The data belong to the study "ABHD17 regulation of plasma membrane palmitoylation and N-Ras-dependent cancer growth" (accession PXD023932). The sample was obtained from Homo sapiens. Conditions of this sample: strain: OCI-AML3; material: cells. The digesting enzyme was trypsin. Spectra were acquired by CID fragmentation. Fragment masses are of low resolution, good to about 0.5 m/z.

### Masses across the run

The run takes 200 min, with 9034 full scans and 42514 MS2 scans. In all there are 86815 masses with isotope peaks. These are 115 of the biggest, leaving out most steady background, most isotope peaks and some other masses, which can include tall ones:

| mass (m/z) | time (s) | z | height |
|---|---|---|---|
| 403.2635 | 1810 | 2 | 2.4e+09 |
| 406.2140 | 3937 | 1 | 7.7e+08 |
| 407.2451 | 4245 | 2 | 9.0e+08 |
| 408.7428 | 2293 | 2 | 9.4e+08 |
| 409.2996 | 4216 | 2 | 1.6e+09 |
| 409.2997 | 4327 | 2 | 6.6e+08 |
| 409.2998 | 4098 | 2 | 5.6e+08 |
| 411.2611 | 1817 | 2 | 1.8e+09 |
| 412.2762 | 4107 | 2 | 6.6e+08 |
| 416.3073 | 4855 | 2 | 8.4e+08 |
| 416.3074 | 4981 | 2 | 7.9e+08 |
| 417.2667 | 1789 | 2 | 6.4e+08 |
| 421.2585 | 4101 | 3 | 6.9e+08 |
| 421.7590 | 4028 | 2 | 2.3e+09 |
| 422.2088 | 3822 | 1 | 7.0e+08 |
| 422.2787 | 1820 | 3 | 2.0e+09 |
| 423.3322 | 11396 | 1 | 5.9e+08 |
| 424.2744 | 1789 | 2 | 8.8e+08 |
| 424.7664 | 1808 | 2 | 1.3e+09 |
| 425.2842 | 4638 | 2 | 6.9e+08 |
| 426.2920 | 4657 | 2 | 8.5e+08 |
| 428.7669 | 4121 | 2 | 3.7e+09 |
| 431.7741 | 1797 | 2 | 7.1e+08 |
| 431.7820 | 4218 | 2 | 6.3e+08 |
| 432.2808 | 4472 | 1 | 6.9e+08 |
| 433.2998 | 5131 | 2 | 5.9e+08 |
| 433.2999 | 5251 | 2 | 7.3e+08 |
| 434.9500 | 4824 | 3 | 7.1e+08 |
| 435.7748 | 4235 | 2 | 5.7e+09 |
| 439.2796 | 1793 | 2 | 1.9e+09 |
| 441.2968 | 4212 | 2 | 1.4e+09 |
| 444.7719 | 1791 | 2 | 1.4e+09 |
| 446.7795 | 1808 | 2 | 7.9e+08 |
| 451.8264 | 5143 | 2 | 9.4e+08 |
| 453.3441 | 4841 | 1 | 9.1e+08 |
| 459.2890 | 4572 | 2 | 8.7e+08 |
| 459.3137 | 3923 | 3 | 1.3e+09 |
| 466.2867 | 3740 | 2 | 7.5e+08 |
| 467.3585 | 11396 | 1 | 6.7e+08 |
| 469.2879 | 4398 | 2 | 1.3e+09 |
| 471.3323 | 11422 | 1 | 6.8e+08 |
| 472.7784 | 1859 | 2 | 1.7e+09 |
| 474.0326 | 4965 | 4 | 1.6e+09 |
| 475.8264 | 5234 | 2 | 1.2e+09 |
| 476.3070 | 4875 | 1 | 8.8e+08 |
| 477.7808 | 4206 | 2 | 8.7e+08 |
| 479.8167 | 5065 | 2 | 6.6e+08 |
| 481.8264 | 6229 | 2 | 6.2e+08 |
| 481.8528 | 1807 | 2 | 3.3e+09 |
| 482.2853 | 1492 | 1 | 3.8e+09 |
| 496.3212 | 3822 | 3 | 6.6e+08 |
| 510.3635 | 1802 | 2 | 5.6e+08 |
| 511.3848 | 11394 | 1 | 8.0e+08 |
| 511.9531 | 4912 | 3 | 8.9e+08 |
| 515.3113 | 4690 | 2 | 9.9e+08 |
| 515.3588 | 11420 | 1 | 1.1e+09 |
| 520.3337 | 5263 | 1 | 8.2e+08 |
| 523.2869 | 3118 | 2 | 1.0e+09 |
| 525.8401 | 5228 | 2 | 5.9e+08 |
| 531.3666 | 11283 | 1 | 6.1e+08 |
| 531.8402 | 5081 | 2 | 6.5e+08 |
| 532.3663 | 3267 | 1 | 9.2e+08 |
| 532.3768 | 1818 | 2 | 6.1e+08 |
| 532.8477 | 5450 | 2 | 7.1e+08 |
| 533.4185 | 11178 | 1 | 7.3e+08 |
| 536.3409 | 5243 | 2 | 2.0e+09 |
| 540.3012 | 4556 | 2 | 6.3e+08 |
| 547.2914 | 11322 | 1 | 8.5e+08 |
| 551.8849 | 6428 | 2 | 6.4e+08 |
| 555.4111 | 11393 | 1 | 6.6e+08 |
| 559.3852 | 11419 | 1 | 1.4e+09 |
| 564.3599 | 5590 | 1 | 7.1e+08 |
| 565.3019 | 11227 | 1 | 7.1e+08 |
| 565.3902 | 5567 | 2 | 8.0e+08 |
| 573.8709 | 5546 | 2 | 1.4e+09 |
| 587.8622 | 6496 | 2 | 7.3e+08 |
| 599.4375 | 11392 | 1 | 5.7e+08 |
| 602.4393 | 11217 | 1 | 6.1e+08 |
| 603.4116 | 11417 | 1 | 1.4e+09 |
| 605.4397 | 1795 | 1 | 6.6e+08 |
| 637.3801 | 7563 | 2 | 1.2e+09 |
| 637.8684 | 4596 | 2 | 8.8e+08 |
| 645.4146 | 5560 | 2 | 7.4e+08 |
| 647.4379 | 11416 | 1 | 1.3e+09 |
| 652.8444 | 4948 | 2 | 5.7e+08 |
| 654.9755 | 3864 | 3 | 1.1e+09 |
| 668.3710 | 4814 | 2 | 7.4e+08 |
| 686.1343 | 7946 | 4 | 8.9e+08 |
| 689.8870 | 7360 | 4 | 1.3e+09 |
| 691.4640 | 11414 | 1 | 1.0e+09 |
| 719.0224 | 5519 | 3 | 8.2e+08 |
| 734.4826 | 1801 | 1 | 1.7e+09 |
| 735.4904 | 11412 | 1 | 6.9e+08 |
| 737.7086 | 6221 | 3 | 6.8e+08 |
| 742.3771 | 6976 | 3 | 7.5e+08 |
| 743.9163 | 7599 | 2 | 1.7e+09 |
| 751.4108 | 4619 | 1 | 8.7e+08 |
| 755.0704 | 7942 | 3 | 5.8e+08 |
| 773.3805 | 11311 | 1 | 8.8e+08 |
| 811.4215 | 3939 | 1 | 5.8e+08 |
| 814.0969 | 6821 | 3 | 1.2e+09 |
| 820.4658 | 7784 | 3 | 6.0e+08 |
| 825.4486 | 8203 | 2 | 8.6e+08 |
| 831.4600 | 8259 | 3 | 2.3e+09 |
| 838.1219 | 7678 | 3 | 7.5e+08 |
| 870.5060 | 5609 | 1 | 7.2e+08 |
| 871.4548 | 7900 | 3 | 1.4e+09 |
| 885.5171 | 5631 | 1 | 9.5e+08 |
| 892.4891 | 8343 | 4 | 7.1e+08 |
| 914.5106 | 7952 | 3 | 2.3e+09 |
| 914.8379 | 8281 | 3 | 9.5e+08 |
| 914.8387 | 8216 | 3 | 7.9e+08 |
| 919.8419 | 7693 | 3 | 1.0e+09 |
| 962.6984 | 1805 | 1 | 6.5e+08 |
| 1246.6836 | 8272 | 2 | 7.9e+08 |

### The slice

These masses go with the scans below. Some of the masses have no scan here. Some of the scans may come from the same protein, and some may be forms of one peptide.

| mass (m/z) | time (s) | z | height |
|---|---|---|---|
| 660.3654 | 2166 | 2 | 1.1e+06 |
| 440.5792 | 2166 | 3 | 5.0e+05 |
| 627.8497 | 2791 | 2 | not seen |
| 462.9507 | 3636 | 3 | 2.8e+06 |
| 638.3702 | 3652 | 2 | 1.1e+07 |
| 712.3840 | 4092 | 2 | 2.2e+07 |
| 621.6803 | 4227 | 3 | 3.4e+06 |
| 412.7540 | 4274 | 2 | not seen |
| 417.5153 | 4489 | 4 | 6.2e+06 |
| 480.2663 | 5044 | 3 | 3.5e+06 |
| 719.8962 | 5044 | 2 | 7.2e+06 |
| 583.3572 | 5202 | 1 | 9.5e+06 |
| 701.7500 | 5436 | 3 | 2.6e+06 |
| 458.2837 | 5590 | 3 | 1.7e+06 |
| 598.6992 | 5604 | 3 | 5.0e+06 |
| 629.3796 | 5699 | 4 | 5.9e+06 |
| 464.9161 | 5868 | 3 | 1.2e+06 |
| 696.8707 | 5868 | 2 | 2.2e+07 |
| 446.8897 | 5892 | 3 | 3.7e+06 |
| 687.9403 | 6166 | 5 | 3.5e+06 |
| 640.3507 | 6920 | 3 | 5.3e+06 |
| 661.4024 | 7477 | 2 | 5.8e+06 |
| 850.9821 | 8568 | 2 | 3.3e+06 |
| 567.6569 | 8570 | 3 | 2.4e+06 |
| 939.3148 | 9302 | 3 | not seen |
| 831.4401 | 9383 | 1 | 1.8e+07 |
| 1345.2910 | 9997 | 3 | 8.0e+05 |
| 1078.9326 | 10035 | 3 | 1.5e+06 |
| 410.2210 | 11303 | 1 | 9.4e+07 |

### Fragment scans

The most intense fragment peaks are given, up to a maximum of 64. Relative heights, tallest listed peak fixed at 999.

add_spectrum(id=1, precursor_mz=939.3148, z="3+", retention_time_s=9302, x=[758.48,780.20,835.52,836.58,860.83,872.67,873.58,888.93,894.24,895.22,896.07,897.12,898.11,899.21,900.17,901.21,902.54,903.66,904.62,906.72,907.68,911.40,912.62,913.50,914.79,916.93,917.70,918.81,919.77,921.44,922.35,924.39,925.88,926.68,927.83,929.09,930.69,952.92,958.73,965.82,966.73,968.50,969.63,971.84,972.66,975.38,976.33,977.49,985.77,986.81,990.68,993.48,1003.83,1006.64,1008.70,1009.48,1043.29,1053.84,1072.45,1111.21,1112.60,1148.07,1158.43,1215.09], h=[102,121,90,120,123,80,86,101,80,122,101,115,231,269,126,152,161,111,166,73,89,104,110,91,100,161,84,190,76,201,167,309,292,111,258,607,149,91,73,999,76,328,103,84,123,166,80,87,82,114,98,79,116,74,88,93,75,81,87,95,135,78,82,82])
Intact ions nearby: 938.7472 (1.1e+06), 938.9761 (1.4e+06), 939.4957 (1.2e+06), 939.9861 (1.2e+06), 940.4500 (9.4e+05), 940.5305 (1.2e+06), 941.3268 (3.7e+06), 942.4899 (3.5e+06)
Annotated peaks: -
Shortlist: unidentified

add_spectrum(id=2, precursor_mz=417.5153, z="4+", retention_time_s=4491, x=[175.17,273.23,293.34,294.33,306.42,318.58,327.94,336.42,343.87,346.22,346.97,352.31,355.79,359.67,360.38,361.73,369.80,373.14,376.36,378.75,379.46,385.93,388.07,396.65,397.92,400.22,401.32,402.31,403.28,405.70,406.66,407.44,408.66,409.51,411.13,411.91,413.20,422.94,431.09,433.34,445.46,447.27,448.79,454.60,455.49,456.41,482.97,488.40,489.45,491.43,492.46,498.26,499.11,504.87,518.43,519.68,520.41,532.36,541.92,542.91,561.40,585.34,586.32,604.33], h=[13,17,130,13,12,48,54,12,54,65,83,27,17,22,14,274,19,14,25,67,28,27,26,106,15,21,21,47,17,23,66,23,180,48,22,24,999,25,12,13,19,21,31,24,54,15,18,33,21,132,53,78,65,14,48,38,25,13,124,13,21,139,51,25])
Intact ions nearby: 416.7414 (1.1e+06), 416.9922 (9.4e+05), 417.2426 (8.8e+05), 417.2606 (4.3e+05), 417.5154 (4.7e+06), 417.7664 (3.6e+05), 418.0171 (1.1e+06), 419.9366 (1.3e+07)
Annotated peaks:
y4: 488.40
y5 +P: 585.34
y5++: 293.34
b6++: 541.92
b6+++: 361.73
y9++ or b5++: 491.43
precursor-H2O++++: 413.20
y5 iso1: 586.32
Shortlist:
  [TMT6plex]-K[TMT6plex]VASHTPSLLR (near certain, 99%)

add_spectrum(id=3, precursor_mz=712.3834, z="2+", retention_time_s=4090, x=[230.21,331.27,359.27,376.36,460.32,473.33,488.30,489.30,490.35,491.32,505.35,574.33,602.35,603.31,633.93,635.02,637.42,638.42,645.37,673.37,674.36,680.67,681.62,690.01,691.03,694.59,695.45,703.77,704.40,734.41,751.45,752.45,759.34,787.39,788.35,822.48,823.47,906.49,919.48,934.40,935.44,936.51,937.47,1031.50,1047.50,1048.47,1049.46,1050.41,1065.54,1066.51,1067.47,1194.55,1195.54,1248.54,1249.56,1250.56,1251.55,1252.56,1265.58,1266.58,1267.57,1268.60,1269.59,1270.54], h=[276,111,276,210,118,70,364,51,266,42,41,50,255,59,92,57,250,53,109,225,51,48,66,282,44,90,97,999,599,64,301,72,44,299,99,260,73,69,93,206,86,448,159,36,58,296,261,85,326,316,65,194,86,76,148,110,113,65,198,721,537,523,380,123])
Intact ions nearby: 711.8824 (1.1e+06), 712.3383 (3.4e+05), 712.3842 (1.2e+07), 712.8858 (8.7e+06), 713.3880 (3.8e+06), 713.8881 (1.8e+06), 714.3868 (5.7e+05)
Annotated peaks:
y2 +NK[TMT6plex]: 490.35
y3 +F: 637.42
y4 +N: 751.45
y5 +A: 822.48
y6 +N: 936.51
y7 +E: 1065.54
b1 +[TMT6plex]-E: 359.27
b2 +E: 488.30
b3 +N: 602.35
b4 +A: 673.37
b5 +N: 787.39
b6 +F: 934.40
b7 +N: 1048.47
y2-NH3: 473.33
y4-NH3: 734.41
y6-NH3: 919.48
y7-H2O: 1047.50
b7-NH3: 1031.50
a1: 331.27
a2: 460.32
a3: 574.33
a4: 645.37
a5: 759.34
a6: 906.49
y1 or y4++: 376.36
precursor-H2O++: 703.77
b2 iso1: 489.30
y2 iso1: 491.32
b3 iso1: 603.31
y3 iso1: 638.42
b4 iso1: 674.36
y4 iso1: 752.45
b5 iso1: 788.35
y5 iso1: 823.47
b6 iso1: 935.44
y6 iso1: 937.47
Shortlist:
  [TMT6plex]-EENANFNK[TMT6plex] (near certain, 99%)

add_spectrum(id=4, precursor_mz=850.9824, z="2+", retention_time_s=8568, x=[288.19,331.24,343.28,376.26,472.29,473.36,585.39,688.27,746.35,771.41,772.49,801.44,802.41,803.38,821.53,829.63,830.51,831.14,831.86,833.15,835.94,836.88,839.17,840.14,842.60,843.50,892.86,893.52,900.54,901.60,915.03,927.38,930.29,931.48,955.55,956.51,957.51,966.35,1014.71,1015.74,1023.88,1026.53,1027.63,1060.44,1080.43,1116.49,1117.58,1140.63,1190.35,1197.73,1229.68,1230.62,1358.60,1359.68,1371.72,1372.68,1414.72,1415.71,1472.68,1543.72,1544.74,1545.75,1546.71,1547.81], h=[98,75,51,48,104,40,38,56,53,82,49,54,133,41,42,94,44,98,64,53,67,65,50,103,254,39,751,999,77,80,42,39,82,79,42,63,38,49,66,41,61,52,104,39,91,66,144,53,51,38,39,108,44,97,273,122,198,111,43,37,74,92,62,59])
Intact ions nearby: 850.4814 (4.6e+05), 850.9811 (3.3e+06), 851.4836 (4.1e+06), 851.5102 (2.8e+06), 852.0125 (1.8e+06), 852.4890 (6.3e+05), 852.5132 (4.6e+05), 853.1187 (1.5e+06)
Annotated peaks:
y7: 746.35
y9 +AL: 930.29
y11 +GE: 1116.49
y12 +L: 1229.68
y13 +E: 1358.60
b1 +[TMT6plex]-L: 343.28
b2 +E: 472.29
b3 +L: 585.39
b5 +GE: 771.41
b7 +AL: 955.55
b8 +A: 1026.53
b2 iso1: 473.36
b5 iso1: 772.49
Shortlist:
  [TMT6plex]-LELGEALALGSGWR (very likely, 90%)

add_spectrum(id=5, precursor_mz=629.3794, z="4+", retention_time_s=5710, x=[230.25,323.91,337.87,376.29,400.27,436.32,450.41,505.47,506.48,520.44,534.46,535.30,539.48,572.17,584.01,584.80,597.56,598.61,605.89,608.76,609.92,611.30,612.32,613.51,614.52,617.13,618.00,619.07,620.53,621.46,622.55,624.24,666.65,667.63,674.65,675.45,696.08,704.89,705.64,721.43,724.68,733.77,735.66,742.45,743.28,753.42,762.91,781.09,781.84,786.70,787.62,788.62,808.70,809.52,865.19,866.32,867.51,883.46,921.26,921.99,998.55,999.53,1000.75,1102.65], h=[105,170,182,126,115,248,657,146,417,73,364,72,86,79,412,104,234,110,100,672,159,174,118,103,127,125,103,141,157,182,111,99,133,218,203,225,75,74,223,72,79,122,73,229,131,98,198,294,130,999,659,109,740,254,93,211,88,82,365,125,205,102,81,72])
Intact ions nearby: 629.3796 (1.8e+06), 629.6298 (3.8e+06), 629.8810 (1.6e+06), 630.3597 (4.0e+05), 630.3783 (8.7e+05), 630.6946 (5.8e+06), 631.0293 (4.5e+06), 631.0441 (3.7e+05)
Annotated peaks:
y9: 998.55
y13++: 724.68
y15++ +PA: 808.70
y15+++: 539.48
y17++ +PQ: 921.26
y17+++: 614.52
y18+++ +K[TMT6plex]: 733.77
b2++ +[TMT6plex]-SK[TMT6plex]: 337.87
b6++: 534.46
b7++ +V: 584.01
b10+++ +PPR: 506.48
b15+++: 667.63
b18+++ +ILN: 781.09
y5-NH3: 611.30
y8-H2O: 883.46
b3-H2O: 753.42
b4++ or y12+++: 450.41
b2 or y12++: 674.65
y9 iso1: 999.53
Shortlist:
  [TMT6plex]-SK[TMT6plex]PQPAVPPRPSADLILNR (very likely, 90%)

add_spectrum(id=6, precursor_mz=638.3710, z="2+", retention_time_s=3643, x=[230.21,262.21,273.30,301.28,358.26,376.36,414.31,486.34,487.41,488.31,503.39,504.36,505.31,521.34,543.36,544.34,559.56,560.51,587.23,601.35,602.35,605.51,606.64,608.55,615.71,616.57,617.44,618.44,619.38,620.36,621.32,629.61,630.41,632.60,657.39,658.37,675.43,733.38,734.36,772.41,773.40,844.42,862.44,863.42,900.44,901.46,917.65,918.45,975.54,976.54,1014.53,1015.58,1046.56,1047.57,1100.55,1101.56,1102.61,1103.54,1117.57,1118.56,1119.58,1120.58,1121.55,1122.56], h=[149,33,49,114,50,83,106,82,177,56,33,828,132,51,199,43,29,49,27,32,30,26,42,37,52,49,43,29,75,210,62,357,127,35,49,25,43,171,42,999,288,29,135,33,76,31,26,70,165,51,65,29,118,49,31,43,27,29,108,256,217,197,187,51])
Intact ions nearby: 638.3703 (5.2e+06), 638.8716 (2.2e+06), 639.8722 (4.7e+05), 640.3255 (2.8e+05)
Annotated peaks:
y1 +K[TMT6plex]: 376.36
y2 +Q: 504.36
y3 +D: 619.38
y4 +N: 733.38
y5 +E: 862.44
y6 +L: 975.54
b1 +[TMT6plex]-A: 301.28
b2 +L: 414.31
b3 +E: 543.36
b4 +N: 657.39
b5 +D: 772.41
b6 +Q: 900.44
y2-H2O: 486.34
y2-NH3: 487.41
y3-H2O: 601.35
y5-H2O: 844.42
a1: 273.30
precursor-H2O++: 629.61
y2 iso1: 505.31
b3 iso1: 544.34
b4 iso1: 658.37
y4 iso1: 734.36
b5 iso1: 773.40
y5 iso1: 863.42
b6 iso1: 901.46
y6 iso1: 976.54
Shortlist:
  [TMT6plex]-ALENDQK[TMT6plex] (near certain, 99%)

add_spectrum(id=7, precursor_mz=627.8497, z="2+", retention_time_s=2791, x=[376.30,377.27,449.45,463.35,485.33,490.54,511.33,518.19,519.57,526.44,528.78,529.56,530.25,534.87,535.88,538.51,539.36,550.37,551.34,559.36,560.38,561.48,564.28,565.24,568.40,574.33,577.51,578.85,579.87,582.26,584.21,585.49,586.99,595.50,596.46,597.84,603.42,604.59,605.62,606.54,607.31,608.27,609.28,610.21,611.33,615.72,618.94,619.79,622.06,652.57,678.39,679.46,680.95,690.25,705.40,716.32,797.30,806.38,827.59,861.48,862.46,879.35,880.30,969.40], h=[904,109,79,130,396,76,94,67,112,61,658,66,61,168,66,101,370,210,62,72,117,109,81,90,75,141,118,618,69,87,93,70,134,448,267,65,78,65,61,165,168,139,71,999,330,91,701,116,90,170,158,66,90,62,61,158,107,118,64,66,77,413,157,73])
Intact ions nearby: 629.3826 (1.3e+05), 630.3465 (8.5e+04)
Annotated peaks:
y1 +K[TMT6plex]: 376.30
y2 +S: 463.35
y3 +S: 550.37
y4 +Q: 678.39
y5 +Q: 806.38
y6++ +Y: 485.33
y7++ +V: 534.87
b6: 705.40
b8 +SS: 879.35
b5-H2O: 559.36
b5-NH3: 560.38
b8-H2O: 861.48
b8-NH3: 862.46
precursor-H2O++: 618.94
y1 iso1: 377.27
y3 iso1: 551.34
y4 iso1: 679.46
b8 iso1: 880.30
Shortlist:
  SVVYQQSSK[TMT6plex] (near certain, 99%)

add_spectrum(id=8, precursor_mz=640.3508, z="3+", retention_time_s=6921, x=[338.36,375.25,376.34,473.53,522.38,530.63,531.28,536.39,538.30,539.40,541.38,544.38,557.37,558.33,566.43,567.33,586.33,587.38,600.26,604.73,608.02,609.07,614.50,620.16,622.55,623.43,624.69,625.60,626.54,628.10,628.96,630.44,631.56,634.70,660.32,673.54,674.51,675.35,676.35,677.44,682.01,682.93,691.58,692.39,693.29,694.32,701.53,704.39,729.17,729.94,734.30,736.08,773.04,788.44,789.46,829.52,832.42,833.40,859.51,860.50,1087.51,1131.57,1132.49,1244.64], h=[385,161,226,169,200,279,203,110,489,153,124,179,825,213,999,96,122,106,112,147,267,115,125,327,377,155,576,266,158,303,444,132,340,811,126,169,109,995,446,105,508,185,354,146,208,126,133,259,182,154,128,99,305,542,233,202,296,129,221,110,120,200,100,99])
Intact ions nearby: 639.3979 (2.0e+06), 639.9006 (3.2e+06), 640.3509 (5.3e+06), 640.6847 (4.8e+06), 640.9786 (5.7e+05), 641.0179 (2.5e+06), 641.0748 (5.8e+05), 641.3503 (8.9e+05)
Annotated peaks:
y3 +ISR: 375.25
y4 +Y: 538.30
y5 +H: 675.35
y5++: 338.36
y6 +I: 788.44
y7 +A: 859.51
y9 +NN: 1087.51
y9++: 544.38
y11++ +FQ: 682.01
b3 +[TMT6plex]-VLD: 557.37
b4 +F: 704.39
b5 +Q: 832.42
b8 +NNA: 1131.57
b8++: 566.43
b9 +I: 1244.64
b10++ +H: 691.58
b11++ +Y: 773.04
b12++ +I: 829.52
b7++ or y13+++: 531.28
precursor-H2O+++: 634.70
y4 iso1: 539.40
b3 iso1: 558.33
y5 iso1: 676.35
y6 iso1: 789.46
b5 iso1: 833.40
y7 iso1: 860.50
b8 iso1: 1132.49
Shortlist:
  [TMT6plex]-VLDFQNNAIHYISR (near certain, 99%)

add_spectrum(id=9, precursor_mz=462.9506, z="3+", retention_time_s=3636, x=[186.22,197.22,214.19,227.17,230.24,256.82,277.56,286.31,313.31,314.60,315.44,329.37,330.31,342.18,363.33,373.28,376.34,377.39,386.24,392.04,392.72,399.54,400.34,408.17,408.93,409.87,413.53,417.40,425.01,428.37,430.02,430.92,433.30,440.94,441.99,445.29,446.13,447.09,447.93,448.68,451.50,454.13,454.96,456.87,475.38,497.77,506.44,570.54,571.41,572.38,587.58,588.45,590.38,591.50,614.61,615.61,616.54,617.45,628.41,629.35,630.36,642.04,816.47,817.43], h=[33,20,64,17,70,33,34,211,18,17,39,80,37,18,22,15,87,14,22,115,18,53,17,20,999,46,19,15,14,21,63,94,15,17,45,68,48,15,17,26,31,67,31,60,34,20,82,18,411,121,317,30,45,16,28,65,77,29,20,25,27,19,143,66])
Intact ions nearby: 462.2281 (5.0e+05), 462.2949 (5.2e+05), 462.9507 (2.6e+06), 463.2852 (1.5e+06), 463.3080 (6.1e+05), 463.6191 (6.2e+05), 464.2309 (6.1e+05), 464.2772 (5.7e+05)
Annotated peaks:
y1 +K[TMT6plex]: 376.34
y2 +V: 475.38
y3 +D: 590.38
y5 +PE: 816.47
y5++: 408.93
y6++ +K[TMT6plex]: 587.58
y6+++: 392.04
b2 +NV: 214.19
b3 +K[TMT6plex]: 571.41
b3++: 286.31
b7++: 506.44
a2: 186.22
y1 iso1: 377.39
y3 iso1: 591.50
y5 iso1: 817.43
Shortlist:
  NVK[TMT6plex]PEDVK[TMT6plex] (very likely, 95%)

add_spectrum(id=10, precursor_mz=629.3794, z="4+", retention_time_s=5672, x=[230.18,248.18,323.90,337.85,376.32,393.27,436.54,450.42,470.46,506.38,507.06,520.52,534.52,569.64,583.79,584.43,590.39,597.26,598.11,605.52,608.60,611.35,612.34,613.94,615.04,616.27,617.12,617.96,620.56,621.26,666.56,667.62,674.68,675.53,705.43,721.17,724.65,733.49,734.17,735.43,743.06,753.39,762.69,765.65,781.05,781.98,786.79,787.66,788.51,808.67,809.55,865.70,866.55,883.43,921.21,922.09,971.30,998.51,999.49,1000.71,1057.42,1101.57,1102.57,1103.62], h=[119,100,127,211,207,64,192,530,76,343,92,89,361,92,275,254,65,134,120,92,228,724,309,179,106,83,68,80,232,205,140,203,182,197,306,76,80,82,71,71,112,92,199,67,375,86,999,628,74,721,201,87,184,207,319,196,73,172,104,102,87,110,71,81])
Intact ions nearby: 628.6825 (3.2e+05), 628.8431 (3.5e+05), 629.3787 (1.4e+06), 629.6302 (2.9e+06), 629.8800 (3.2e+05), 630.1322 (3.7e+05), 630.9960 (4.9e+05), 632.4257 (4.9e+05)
The same precursor as scan 5. Recurring here: scan 5's b7++, b10+++, b15+++, b18+++, y9, y13++, y15++ and y17++.
Annotated peaks:
y9: 998.51
y13++: 724.65
y15++ +PA: 808.67
y17++ +PQ: 921.21
b2++ +[TMT6plex]-SK[TMT6plex]: 337.85
b6++: 534.52
b7++ +V: 583.79
b10+++ +PPR: 506.38
b15+++: 667.62
b16++ +I: 1057.42
b16+++: 705.43
b18+++ +LN: 781.05
y5-NH3: 611.35
y8-H2O: 883.43
b4++ or y12+++: 450.42
y5-NH3 iso1: 612.34
y9 iso1: 999.49
Shortlist:
  [TMT6plex]-SK[TMT6plex]PQPAVPPRPSADLILNR (very likely, 95%)

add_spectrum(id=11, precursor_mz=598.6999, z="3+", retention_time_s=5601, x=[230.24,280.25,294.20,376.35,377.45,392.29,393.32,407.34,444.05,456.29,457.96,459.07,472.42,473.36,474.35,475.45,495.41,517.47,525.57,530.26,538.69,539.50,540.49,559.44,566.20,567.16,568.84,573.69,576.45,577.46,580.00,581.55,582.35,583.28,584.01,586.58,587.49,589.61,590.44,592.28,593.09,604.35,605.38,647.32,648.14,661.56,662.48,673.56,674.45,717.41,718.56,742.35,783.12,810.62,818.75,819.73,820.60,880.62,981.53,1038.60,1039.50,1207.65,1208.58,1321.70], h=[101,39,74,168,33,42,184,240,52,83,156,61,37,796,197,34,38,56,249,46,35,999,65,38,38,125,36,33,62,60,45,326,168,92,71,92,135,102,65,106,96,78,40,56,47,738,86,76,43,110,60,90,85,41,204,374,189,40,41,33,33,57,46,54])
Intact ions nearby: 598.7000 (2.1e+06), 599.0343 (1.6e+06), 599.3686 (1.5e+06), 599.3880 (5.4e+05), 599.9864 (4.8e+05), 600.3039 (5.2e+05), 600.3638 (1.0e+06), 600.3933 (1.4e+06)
Annotated peaks:
y1 +K[TMT6plex]: 376.35
y2 +P: 473.36
y4 +LM: 717.41
y5 +Y: 880.62
y6 +T: 981.53
y8 +PE: 1207.65
b1 +[TMT6plex]-K[TMT6plex]: 587.49
b3++ +PE: 407.34
b4++ +T: 457.96
b5++ +Y: 539.50
b7 +LM: 1321.70
b7++: 661.56
y2-NH3: 456.29
a1: 559.44
y1 iso1: 377.45
y2 iso1: 474.35
y4 iso1: 718.56
y8 iso1: 1208.58
Shortlist:
  [TMT6plex]-K[TMT6plex]PETYLMPK[TMT6plex] (near certain, 99%)

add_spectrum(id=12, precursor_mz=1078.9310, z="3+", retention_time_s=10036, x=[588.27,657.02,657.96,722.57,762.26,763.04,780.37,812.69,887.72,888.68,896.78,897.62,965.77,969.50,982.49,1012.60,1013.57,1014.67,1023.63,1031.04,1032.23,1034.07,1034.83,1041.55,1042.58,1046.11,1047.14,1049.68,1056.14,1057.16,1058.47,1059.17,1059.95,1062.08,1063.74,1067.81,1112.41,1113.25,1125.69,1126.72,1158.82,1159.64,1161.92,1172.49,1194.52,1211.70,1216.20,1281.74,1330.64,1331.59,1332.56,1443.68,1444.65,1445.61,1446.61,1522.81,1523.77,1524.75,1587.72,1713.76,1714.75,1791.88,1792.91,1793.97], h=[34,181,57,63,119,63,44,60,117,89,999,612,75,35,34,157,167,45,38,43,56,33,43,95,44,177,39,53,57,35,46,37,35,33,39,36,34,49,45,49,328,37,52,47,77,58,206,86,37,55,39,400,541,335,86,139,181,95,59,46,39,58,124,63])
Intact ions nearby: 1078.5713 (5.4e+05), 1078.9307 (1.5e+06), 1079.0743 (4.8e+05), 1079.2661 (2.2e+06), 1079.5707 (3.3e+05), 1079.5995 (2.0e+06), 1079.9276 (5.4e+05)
Annotated peaks:
y3 +VLK[TMT6plex]: 588.27
y7: 1012.60
y8 +I: 1125.69
y12: 1522.81
y13++ +T: 812.69
y15++ +PA: 896.78
y18++ +TGI: 1032.23
b7: 1041.55
b8 +M: 1172.49
b10 +TG: 1330.64
b11 +I: 1443.68
y15-H2O++: 887.72
b12-NH3: 1523.77
a7: 1013.57
b7 iso1: 1042.58
b12-NH3 iso1: 1524.75
Shortlist:
  [TMT6plex]-TFITSDFMTGIPATPGNEIPVEVVLK[TMT6plex] (very likely, 90%)

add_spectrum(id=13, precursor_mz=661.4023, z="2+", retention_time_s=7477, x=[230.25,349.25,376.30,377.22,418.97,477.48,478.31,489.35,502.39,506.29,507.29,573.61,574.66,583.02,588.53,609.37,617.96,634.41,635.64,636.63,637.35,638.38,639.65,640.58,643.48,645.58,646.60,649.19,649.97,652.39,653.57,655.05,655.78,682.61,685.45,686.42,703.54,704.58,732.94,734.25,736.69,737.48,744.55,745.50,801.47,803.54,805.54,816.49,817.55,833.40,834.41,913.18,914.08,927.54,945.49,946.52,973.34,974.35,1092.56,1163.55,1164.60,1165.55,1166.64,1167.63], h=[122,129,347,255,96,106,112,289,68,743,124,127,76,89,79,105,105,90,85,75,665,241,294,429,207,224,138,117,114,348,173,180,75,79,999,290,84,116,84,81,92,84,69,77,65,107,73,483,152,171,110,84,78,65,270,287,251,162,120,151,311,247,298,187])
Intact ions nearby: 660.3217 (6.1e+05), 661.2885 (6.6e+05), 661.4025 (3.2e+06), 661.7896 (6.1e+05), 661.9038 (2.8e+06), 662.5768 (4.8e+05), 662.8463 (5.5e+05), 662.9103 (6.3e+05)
Annotated peaks:
y1 +K[TMT6plex]: 376.30
y2 +L: 489.35
y3 +V: 588.53
y4 +P: 685.45
y5 +M: 816.49
y6 +E: 945.49
b1 +[TMT6plex]-F: 377.22
b2 +E: 506.29
b3 +M: 637.35
b4 +P: 734.25
b5 +V: 833.40
b6 +L: 946.52
y6-H2O: 927.54
a1: 349.25
a2: 478.31
a3: 609.37
a5: 805.54
precursor-H2O++: 652.39
b2 iso1: 507.29
b3 iso1: 638.38
y4 iso1: 686.42
y5 iso1: 817.55
b5 iso1: 834.41
Shortlist:
  [TMT6plex]-FEMPVLK[TMT6plex] (near certain, 99%)

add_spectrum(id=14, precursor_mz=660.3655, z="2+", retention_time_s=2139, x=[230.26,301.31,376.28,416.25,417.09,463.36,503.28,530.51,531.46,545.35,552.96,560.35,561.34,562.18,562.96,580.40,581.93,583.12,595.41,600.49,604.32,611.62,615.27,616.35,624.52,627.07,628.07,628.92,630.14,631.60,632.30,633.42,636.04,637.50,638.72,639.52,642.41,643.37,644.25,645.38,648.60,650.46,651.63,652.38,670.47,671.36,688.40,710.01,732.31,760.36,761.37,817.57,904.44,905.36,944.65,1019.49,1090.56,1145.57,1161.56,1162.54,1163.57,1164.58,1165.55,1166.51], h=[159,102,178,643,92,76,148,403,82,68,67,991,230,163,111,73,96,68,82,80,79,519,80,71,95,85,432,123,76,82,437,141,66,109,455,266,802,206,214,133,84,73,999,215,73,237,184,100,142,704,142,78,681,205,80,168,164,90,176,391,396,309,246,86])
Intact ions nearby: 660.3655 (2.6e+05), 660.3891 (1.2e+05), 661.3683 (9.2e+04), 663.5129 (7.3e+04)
Annotated peaks:
y1 +K[TMT6plex]: 376.28
y2 +S: 463.36
y3 +P: 560.35
y4 +Q: 688.40
y5 +E: 817.57
y6 +S: 904.44
y7 +D: 1019.49
b1 +[TMT6plex]-A: 301.31
b2 +D: 416.25
b3 +S: 503.28
b4 +E: 632.30
b5 +Q: 760.36
y4-H2O: 670.47
y4-NH3: 671.36
b4-NH3: 615.27
a4: 604.32
a5: 732.31
precursor-H2O++: 651.63
b2 iso1: 417.09
y3 iso1: 561.34
b4 iso1: 633.42
b5 iso1: 761.37
y6 iso1: 905.36
Shortlist:
  [TMT6plex]-ADSEQPSK[TMT6plex] (near certain, 99%)

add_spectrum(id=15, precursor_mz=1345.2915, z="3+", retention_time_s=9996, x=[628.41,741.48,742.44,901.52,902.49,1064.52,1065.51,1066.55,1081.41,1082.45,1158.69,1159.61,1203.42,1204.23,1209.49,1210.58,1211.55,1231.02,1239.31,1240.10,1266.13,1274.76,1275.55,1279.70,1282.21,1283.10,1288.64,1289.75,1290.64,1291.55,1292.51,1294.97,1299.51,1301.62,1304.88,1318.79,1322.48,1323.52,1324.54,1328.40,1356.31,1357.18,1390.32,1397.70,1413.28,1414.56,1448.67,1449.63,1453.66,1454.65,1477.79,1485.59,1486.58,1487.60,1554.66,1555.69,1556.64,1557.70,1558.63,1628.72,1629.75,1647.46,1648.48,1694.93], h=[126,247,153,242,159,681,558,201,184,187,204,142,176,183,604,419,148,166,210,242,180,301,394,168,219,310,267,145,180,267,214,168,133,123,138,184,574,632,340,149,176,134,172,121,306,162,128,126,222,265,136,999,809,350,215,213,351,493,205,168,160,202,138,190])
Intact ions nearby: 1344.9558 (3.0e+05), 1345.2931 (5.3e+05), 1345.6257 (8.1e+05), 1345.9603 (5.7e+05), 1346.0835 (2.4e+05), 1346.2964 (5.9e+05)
Annotated peaks: -
Shortlist: unassigned

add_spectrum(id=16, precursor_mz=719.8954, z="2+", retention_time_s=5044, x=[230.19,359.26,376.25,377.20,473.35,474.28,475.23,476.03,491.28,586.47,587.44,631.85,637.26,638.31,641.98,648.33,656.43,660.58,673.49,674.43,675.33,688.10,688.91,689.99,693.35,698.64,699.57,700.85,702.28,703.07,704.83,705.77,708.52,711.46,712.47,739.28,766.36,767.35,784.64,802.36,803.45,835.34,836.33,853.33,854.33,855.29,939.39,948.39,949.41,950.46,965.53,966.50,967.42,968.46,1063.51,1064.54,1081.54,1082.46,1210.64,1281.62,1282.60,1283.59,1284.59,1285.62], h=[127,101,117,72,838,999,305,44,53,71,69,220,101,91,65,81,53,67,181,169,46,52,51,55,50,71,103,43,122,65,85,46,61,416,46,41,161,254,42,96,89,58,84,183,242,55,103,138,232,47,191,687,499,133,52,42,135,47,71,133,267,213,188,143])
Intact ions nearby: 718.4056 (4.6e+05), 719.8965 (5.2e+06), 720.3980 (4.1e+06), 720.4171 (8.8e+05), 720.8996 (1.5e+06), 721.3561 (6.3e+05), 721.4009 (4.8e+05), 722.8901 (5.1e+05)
Annotated peaks:
y1 +K[TMT6plex]: 376.25
y2 +P: 473.35
y3 +L: 586.47
y4 +S: 673.49
y5 +E: 802.36
y6 +Y: 965.53
b1 +[TMT6plex]-E: 359.26
b2 +D: 474.28
b3 +Y: 637.26
b4 +E: 766.36
b5 +S: 853.33
b6 +L: 966.50
b7 +P: 1063.51
y4-NH3: 656.43
y5-H2O: 784.64
b5-H2O: 835.34
b6-H2O: 948.39
b2 iso1: 475.23
b6 iso1: 967.42
b7 iso1: 1064.54
Shortlist:
  [TMT6plex]-EDYESLPK[TMT6plex] (near certain, 99%)

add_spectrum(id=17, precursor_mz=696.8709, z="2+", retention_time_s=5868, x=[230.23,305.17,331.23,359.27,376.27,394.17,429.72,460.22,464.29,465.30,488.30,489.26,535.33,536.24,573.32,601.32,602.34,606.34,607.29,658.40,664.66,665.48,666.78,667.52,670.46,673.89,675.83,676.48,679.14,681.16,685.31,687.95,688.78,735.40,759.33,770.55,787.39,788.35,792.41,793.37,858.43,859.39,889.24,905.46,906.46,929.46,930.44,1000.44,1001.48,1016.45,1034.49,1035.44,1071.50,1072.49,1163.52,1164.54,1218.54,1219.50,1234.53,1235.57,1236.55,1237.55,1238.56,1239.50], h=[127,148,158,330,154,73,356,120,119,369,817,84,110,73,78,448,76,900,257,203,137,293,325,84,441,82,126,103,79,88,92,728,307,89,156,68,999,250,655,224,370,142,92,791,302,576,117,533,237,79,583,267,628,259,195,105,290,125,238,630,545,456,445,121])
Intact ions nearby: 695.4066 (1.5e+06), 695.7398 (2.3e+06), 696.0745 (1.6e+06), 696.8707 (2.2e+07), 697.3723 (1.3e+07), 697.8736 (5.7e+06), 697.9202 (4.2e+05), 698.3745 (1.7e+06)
Annotated peaks:
y4: 464.29
y5 +A: 535.33
y6 +A: 606.34
y7 +E: 735.40
y8 +G: 792.41
y9 +L: 905.46
y10 +E: 1034.49
b1 +[TMT6plex]-E: 359.27
b2 +E: 488.30
b3 +L: 601.32
b4 +G: 658.40
b5 +E: 787.39
b6 +A: 858.43
b7 +A: 929.46
b8 +A: 1000.44
b9 +A: 1071.50
b10 +F: 1218.54
y2-NH3: 305.17
y3-NH3: 376.27
y10-H2O: 1016.45
a1: 331.23
a2: 460.22
a3: 573.32
precursor-H2O++: 687.95
b2 iso1: 489.26
b3 iso1: 602.34
y6 iso1: 607.29
b5 iso1: 788.35
y8 iso1: 793.37
b6 iso1: 859.39
y9 iso1: 906.46
b7 iso1: 930.44
b8 iso1: 1001.48
y10 iso1: 1035.44
b9 iso1: 1072.49
b10 iso1: 1219.50
Shortlist:
  [TMT6plex]-EELGEAAAAFR (near certain, 99%)

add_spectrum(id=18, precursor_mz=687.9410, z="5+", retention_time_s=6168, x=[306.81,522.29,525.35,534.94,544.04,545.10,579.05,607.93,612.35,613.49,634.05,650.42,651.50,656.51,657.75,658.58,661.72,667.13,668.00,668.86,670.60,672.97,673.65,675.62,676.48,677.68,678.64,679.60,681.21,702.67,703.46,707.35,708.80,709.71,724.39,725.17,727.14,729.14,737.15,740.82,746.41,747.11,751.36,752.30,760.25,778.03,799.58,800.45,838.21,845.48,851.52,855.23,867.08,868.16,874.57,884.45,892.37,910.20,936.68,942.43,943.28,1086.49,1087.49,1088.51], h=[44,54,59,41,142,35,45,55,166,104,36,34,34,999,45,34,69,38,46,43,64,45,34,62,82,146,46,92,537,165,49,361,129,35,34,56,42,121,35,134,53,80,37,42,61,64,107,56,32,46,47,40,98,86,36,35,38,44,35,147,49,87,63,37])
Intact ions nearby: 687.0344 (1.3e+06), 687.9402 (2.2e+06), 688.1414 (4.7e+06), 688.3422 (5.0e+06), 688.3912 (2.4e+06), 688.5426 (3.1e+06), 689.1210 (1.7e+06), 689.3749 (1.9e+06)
Annotated peaks:
y4: 522.29
y5 +Q: 650.42
y6 +T: 751.36
y9 +PTH: 1086.49
y9++: 544.04
y22+++: 867.08
y24+++ +PE: 942.43
b3 +[TMT6plex]-GTH: 525.35
b4 +S: 612.35
b17+++: 708.80
y14++ or y20+++: 799.58
y9 iso1: 1087.49
Shortlist:
  [TMT6plex]-GTHSPESDSIQWFHNGNLIPTHTQPSYR (near certain, 99%)

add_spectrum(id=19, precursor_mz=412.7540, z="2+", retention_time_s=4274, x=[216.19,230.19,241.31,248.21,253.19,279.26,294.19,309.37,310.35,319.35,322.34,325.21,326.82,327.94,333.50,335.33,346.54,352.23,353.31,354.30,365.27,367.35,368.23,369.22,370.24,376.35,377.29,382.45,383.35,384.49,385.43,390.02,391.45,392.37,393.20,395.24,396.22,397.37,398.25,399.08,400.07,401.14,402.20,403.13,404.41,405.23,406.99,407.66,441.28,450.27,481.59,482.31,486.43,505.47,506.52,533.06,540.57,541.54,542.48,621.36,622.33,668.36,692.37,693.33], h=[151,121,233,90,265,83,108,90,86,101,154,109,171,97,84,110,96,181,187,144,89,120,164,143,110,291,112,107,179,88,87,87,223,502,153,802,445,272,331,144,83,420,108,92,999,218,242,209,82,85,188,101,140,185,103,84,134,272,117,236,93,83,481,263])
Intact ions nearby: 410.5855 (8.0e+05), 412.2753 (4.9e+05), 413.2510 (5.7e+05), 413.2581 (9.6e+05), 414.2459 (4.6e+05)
Annotated peaks: -
Shortlist: no peptide assigned

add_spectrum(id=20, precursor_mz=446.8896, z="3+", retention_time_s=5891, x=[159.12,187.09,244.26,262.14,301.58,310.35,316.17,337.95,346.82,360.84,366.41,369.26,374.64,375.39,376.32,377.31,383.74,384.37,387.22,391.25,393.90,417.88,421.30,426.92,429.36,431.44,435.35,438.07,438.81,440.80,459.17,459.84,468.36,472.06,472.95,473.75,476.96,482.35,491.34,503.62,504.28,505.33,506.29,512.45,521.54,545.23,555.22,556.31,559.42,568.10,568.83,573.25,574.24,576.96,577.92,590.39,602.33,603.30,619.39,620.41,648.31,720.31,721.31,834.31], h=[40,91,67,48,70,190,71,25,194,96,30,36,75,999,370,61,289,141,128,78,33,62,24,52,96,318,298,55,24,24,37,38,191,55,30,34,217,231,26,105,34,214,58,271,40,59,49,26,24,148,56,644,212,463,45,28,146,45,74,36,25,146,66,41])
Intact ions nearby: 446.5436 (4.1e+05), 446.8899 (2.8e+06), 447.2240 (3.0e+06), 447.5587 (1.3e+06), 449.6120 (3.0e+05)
Annotated peaks:
y4: 505.33
y6++ +ED: 375.39
y8++ +VS: 468.36
b4: 590.39
b6 +ED: 834.31
y4 iso1: 506.29
Shortlist:
  [TMT6plex]-SSVSEDLGC[Carbamidomethyl]R (very likely, 85%)

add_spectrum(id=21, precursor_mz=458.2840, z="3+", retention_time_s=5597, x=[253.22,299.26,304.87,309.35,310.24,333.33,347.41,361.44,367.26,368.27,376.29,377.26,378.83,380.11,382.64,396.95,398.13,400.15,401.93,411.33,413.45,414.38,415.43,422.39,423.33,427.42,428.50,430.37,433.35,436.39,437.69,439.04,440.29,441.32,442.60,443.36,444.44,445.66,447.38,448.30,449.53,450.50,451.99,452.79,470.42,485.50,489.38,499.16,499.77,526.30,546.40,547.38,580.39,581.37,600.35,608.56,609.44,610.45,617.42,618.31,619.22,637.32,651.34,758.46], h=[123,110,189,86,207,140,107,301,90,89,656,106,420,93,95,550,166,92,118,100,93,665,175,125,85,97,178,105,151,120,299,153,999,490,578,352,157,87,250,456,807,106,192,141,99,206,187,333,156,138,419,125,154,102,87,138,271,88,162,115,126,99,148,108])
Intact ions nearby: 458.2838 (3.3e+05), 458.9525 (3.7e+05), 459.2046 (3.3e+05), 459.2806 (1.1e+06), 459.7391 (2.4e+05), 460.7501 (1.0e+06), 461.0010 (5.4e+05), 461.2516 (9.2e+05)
Annotated peaks:
y1 +K[TMT6plex]: 376.29
y2 +I: 489.38
y3 +G: 546.40
y4 +A: 617.42
y4++: 309.35
b1 +[TMT6plex]-H: 367.26
b3 +EL: 609.44
b4++ +F: 378.83
b5++ +A: 414.38
b6++ +G: 442.60
b7++ +I: 499.16
y1 iso1: 377.26
y3 iso1: 547.38
b3 iso1: 610.45
Shortlist:
  [TMT6plex]-HELFAGIK[TMT6plex] (near certain, 99%)

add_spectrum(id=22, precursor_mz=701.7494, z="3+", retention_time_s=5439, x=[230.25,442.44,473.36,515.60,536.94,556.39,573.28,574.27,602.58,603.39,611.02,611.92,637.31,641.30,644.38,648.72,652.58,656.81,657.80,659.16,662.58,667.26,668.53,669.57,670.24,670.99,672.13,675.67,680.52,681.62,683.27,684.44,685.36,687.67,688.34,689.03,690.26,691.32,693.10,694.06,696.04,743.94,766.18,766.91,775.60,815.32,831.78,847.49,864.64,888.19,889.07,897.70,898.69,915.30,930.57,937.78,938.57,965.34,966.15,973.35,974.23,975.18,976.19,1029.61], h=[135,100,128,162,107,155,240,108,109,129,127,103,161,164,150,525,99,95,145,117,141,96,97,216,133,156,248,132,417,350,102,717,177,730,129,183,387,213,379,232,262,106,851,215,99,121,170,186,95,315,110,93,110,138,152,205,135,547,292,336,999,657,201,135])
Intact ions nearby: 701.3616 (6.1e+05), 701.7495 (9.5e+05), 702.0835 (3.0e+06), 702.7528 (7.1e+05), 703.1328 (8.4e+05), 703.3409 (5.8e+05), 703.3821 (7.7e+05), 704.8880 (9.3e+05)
Annotated peaks:
y5: 573.28
y6 +K[TMT6plex]: 930.57
y7 +V: 1029.61
y7++: 515.60
y12++: 831.78
y13++ +I: 888.19
b2 +[TMT6plex]-VI: 442.44
b3 +N: 556.39
b4 +Q: 684.44
b5 +Y: 847.49
b9++: 766.18
b13++: 965.34
precursor-H2O+++: 696.04
y5 iso1: 574.27
b4 iso1: 685.36
Shortlist:
  [TMT6plex]-VINQYQVVK[TMT6plex]PTAER (near certain, 99%)

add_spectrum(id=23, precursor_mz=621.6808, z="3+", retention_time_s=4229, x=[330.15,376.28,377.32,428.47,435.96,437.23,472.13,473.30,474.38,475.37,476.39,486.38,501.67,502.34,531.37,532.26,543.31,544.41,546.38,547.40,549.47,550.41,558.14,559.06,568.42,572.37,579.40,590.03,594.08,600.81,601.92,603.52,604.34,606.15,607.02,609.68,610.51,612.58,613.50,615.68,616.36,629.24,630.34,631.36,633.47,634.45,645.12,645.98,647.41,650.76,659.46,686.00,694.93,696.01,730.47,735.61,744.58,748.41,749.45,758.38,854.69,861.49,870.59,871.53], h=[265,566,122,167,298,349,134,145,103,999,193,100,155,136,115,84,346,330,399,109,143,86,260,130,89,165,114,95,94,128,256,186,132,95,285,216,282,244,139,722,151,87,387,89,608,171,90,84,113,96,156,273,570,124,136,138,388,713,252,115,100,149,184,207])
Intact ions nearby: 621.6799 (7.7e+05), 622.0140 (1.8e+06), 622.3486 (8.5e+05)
Annotated peaks:
y1 +K[TMT6plex]: 376.28
y2 +V: 475.37
y3 +A: 546.38
y4 +S: 633.47
y5 +D: 748.41
y6 +I: 861.49
b6: 758.38
b7++ +D: 437.23
b11++: 659.46
b12++ +A: 694.93
b13++ +V: 744.58
y5-H2O or a6: 730.47
y1 iso1: 377.32
y2 iso1: 476.39
y3 iso1: 547.40
y4 iso1: 634.45
y5 iso1: 749.45
Shortlist:
  AGNASK[TMT6plex]DEIDSAVK[TMT6plex] (near certain, 99%)

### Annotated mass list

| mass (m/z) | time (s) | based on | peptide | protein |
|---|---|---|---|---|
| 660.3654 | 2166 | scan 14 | [TMT6plex]-ADSEQPSK[TMT6plex] | SAMHD1 |
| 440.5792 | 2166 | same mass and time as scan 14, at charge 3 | [TMT6plex]-ADSEQPSK[TMT6plex] | SAMHD1 |
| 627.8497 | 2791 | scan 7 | SVVYQQSSK[TMT6plex] | USP10 |
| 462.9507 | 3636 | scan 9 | NVK[TMT6plex]PEDVK[TMT6plex] | PMPCA |
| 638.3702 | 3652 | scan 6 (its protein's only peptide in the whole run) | [TMT6plex]-ALENDQK[TMT6plex] | EXOSC9 (rests on one peptide) |
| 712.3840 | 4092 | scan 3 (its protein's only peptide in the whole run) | [TMT6plex]-EENANFNK[TMT6plex] | CXCR4 (rests on one peptide) |
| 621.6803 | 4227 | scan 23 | AGNASK[TMT6plex]DEIDSAVK[TMT6plex] | WARS1 |
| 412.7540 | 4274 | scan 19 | not assigned | - |
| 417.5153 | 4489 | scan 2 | [TMT6plex]-K[TMT6plex]VASHTPSLLR | BID |
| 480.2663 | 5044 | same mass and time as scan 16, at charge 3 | [TMT6plex]-EDYESLPK[TMT6plex] | SAMHD1 |
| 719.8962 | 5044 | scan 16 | [TMT6plex]-EDYESLPK[TMT6plex] | SAMHD1 |
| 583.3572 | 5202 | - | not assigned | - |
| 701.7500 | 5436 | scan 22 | [TMT6plex]-VINQYQVVK[TMT6plex]PTAER | USP10 |
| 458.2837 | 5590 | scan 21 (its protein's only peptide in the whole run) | [TMT6plex]-HELFAGIK[TMT6plex] | FARS2 (rests on one peptide) |
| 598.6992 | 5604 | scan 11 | [TMT6plex]-K[TMT6plex]PETYLMPK[TMT6plex] | NCF1B (or a close relative) |
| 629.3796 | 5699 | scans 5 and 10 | [TMT6plex]-SK[TMT6plex]PQPAVPPRPSADLILNR | NCF1B (or a close relative) |
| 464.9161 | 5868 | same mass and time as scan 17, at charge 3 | [TMT6plex]-EELGEAAAAFR | NUDT16 |
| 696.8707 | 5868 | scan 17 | [TMT6plex]-EELGEAAAAFR | NUDT16 |
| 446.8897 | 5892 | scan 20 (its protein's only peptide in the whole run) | [TMT6plex]-SSVSEDLGC[Carbamidomethyl]R | GARNL3 (rests on one peptide) |
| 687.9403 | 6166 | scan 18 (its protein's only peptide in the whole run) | [TMT6plex]-GTHSPESDSIQWFHNGNLIPTHTQPSYR | FCGR2C (or a close relative) (rests on one peptide) |
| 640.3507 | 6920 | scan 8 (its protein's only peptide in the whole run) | [TMT6plex]-VLDFQNNAIHYISR | CD180 (rests on one peptide) |
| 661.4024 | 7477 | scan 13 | [TMT6plex]-FEMPVLK[TMT6plex] | RASSF2 |
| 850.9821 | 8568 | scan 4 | [TMT6plex]-LELGEALALGSGWR | NUDT16 |
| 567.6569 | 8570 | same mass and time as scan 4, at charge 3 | [TMT6plex]-LELGEALALGSGWR | NUDT16 |
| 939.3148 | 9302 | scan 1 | not assigned | - |
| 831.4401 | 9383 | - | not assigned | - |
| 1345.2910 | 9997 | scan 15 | not assigned | - |
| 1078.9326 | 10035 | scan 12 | [TMT6plex]-TFITSDFMTGIPATPGNEIPVEVVLK[TMT6plex] | GMPS |
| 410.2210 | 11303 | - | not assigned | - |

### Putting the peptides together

- Scans 4 and 17: 2 peptides of U8 snoRNA-decapping enzyme (NUDT16, Q96DE0). These scans cover residues 7-20 and 79-89 of its 195 residues.
- Scans 5, 10 and 11: 2 peptides of Putative neutrophil cytosol factor 1B (NCF1B, A6NI72). These scans cover residues 136-144 and 360-378 of its 391 residues. Each could also come from a close relative.
- Scans 7 and 22: 2 peptides of Ubiquitin carboxyl-terminal hydrolase 10 (USP10, Q14694). These scans cover residues 612-620 and 772-785 of its 798 residues.
- Scans 14 and 16: 2 peptides of Deoxynucleoside triphosphate triphosphohydrolase SAMHD1 (SAMHD1, Q9Y3Z3). These scans cover residues 4-11 and 471-478 of its 626 residues.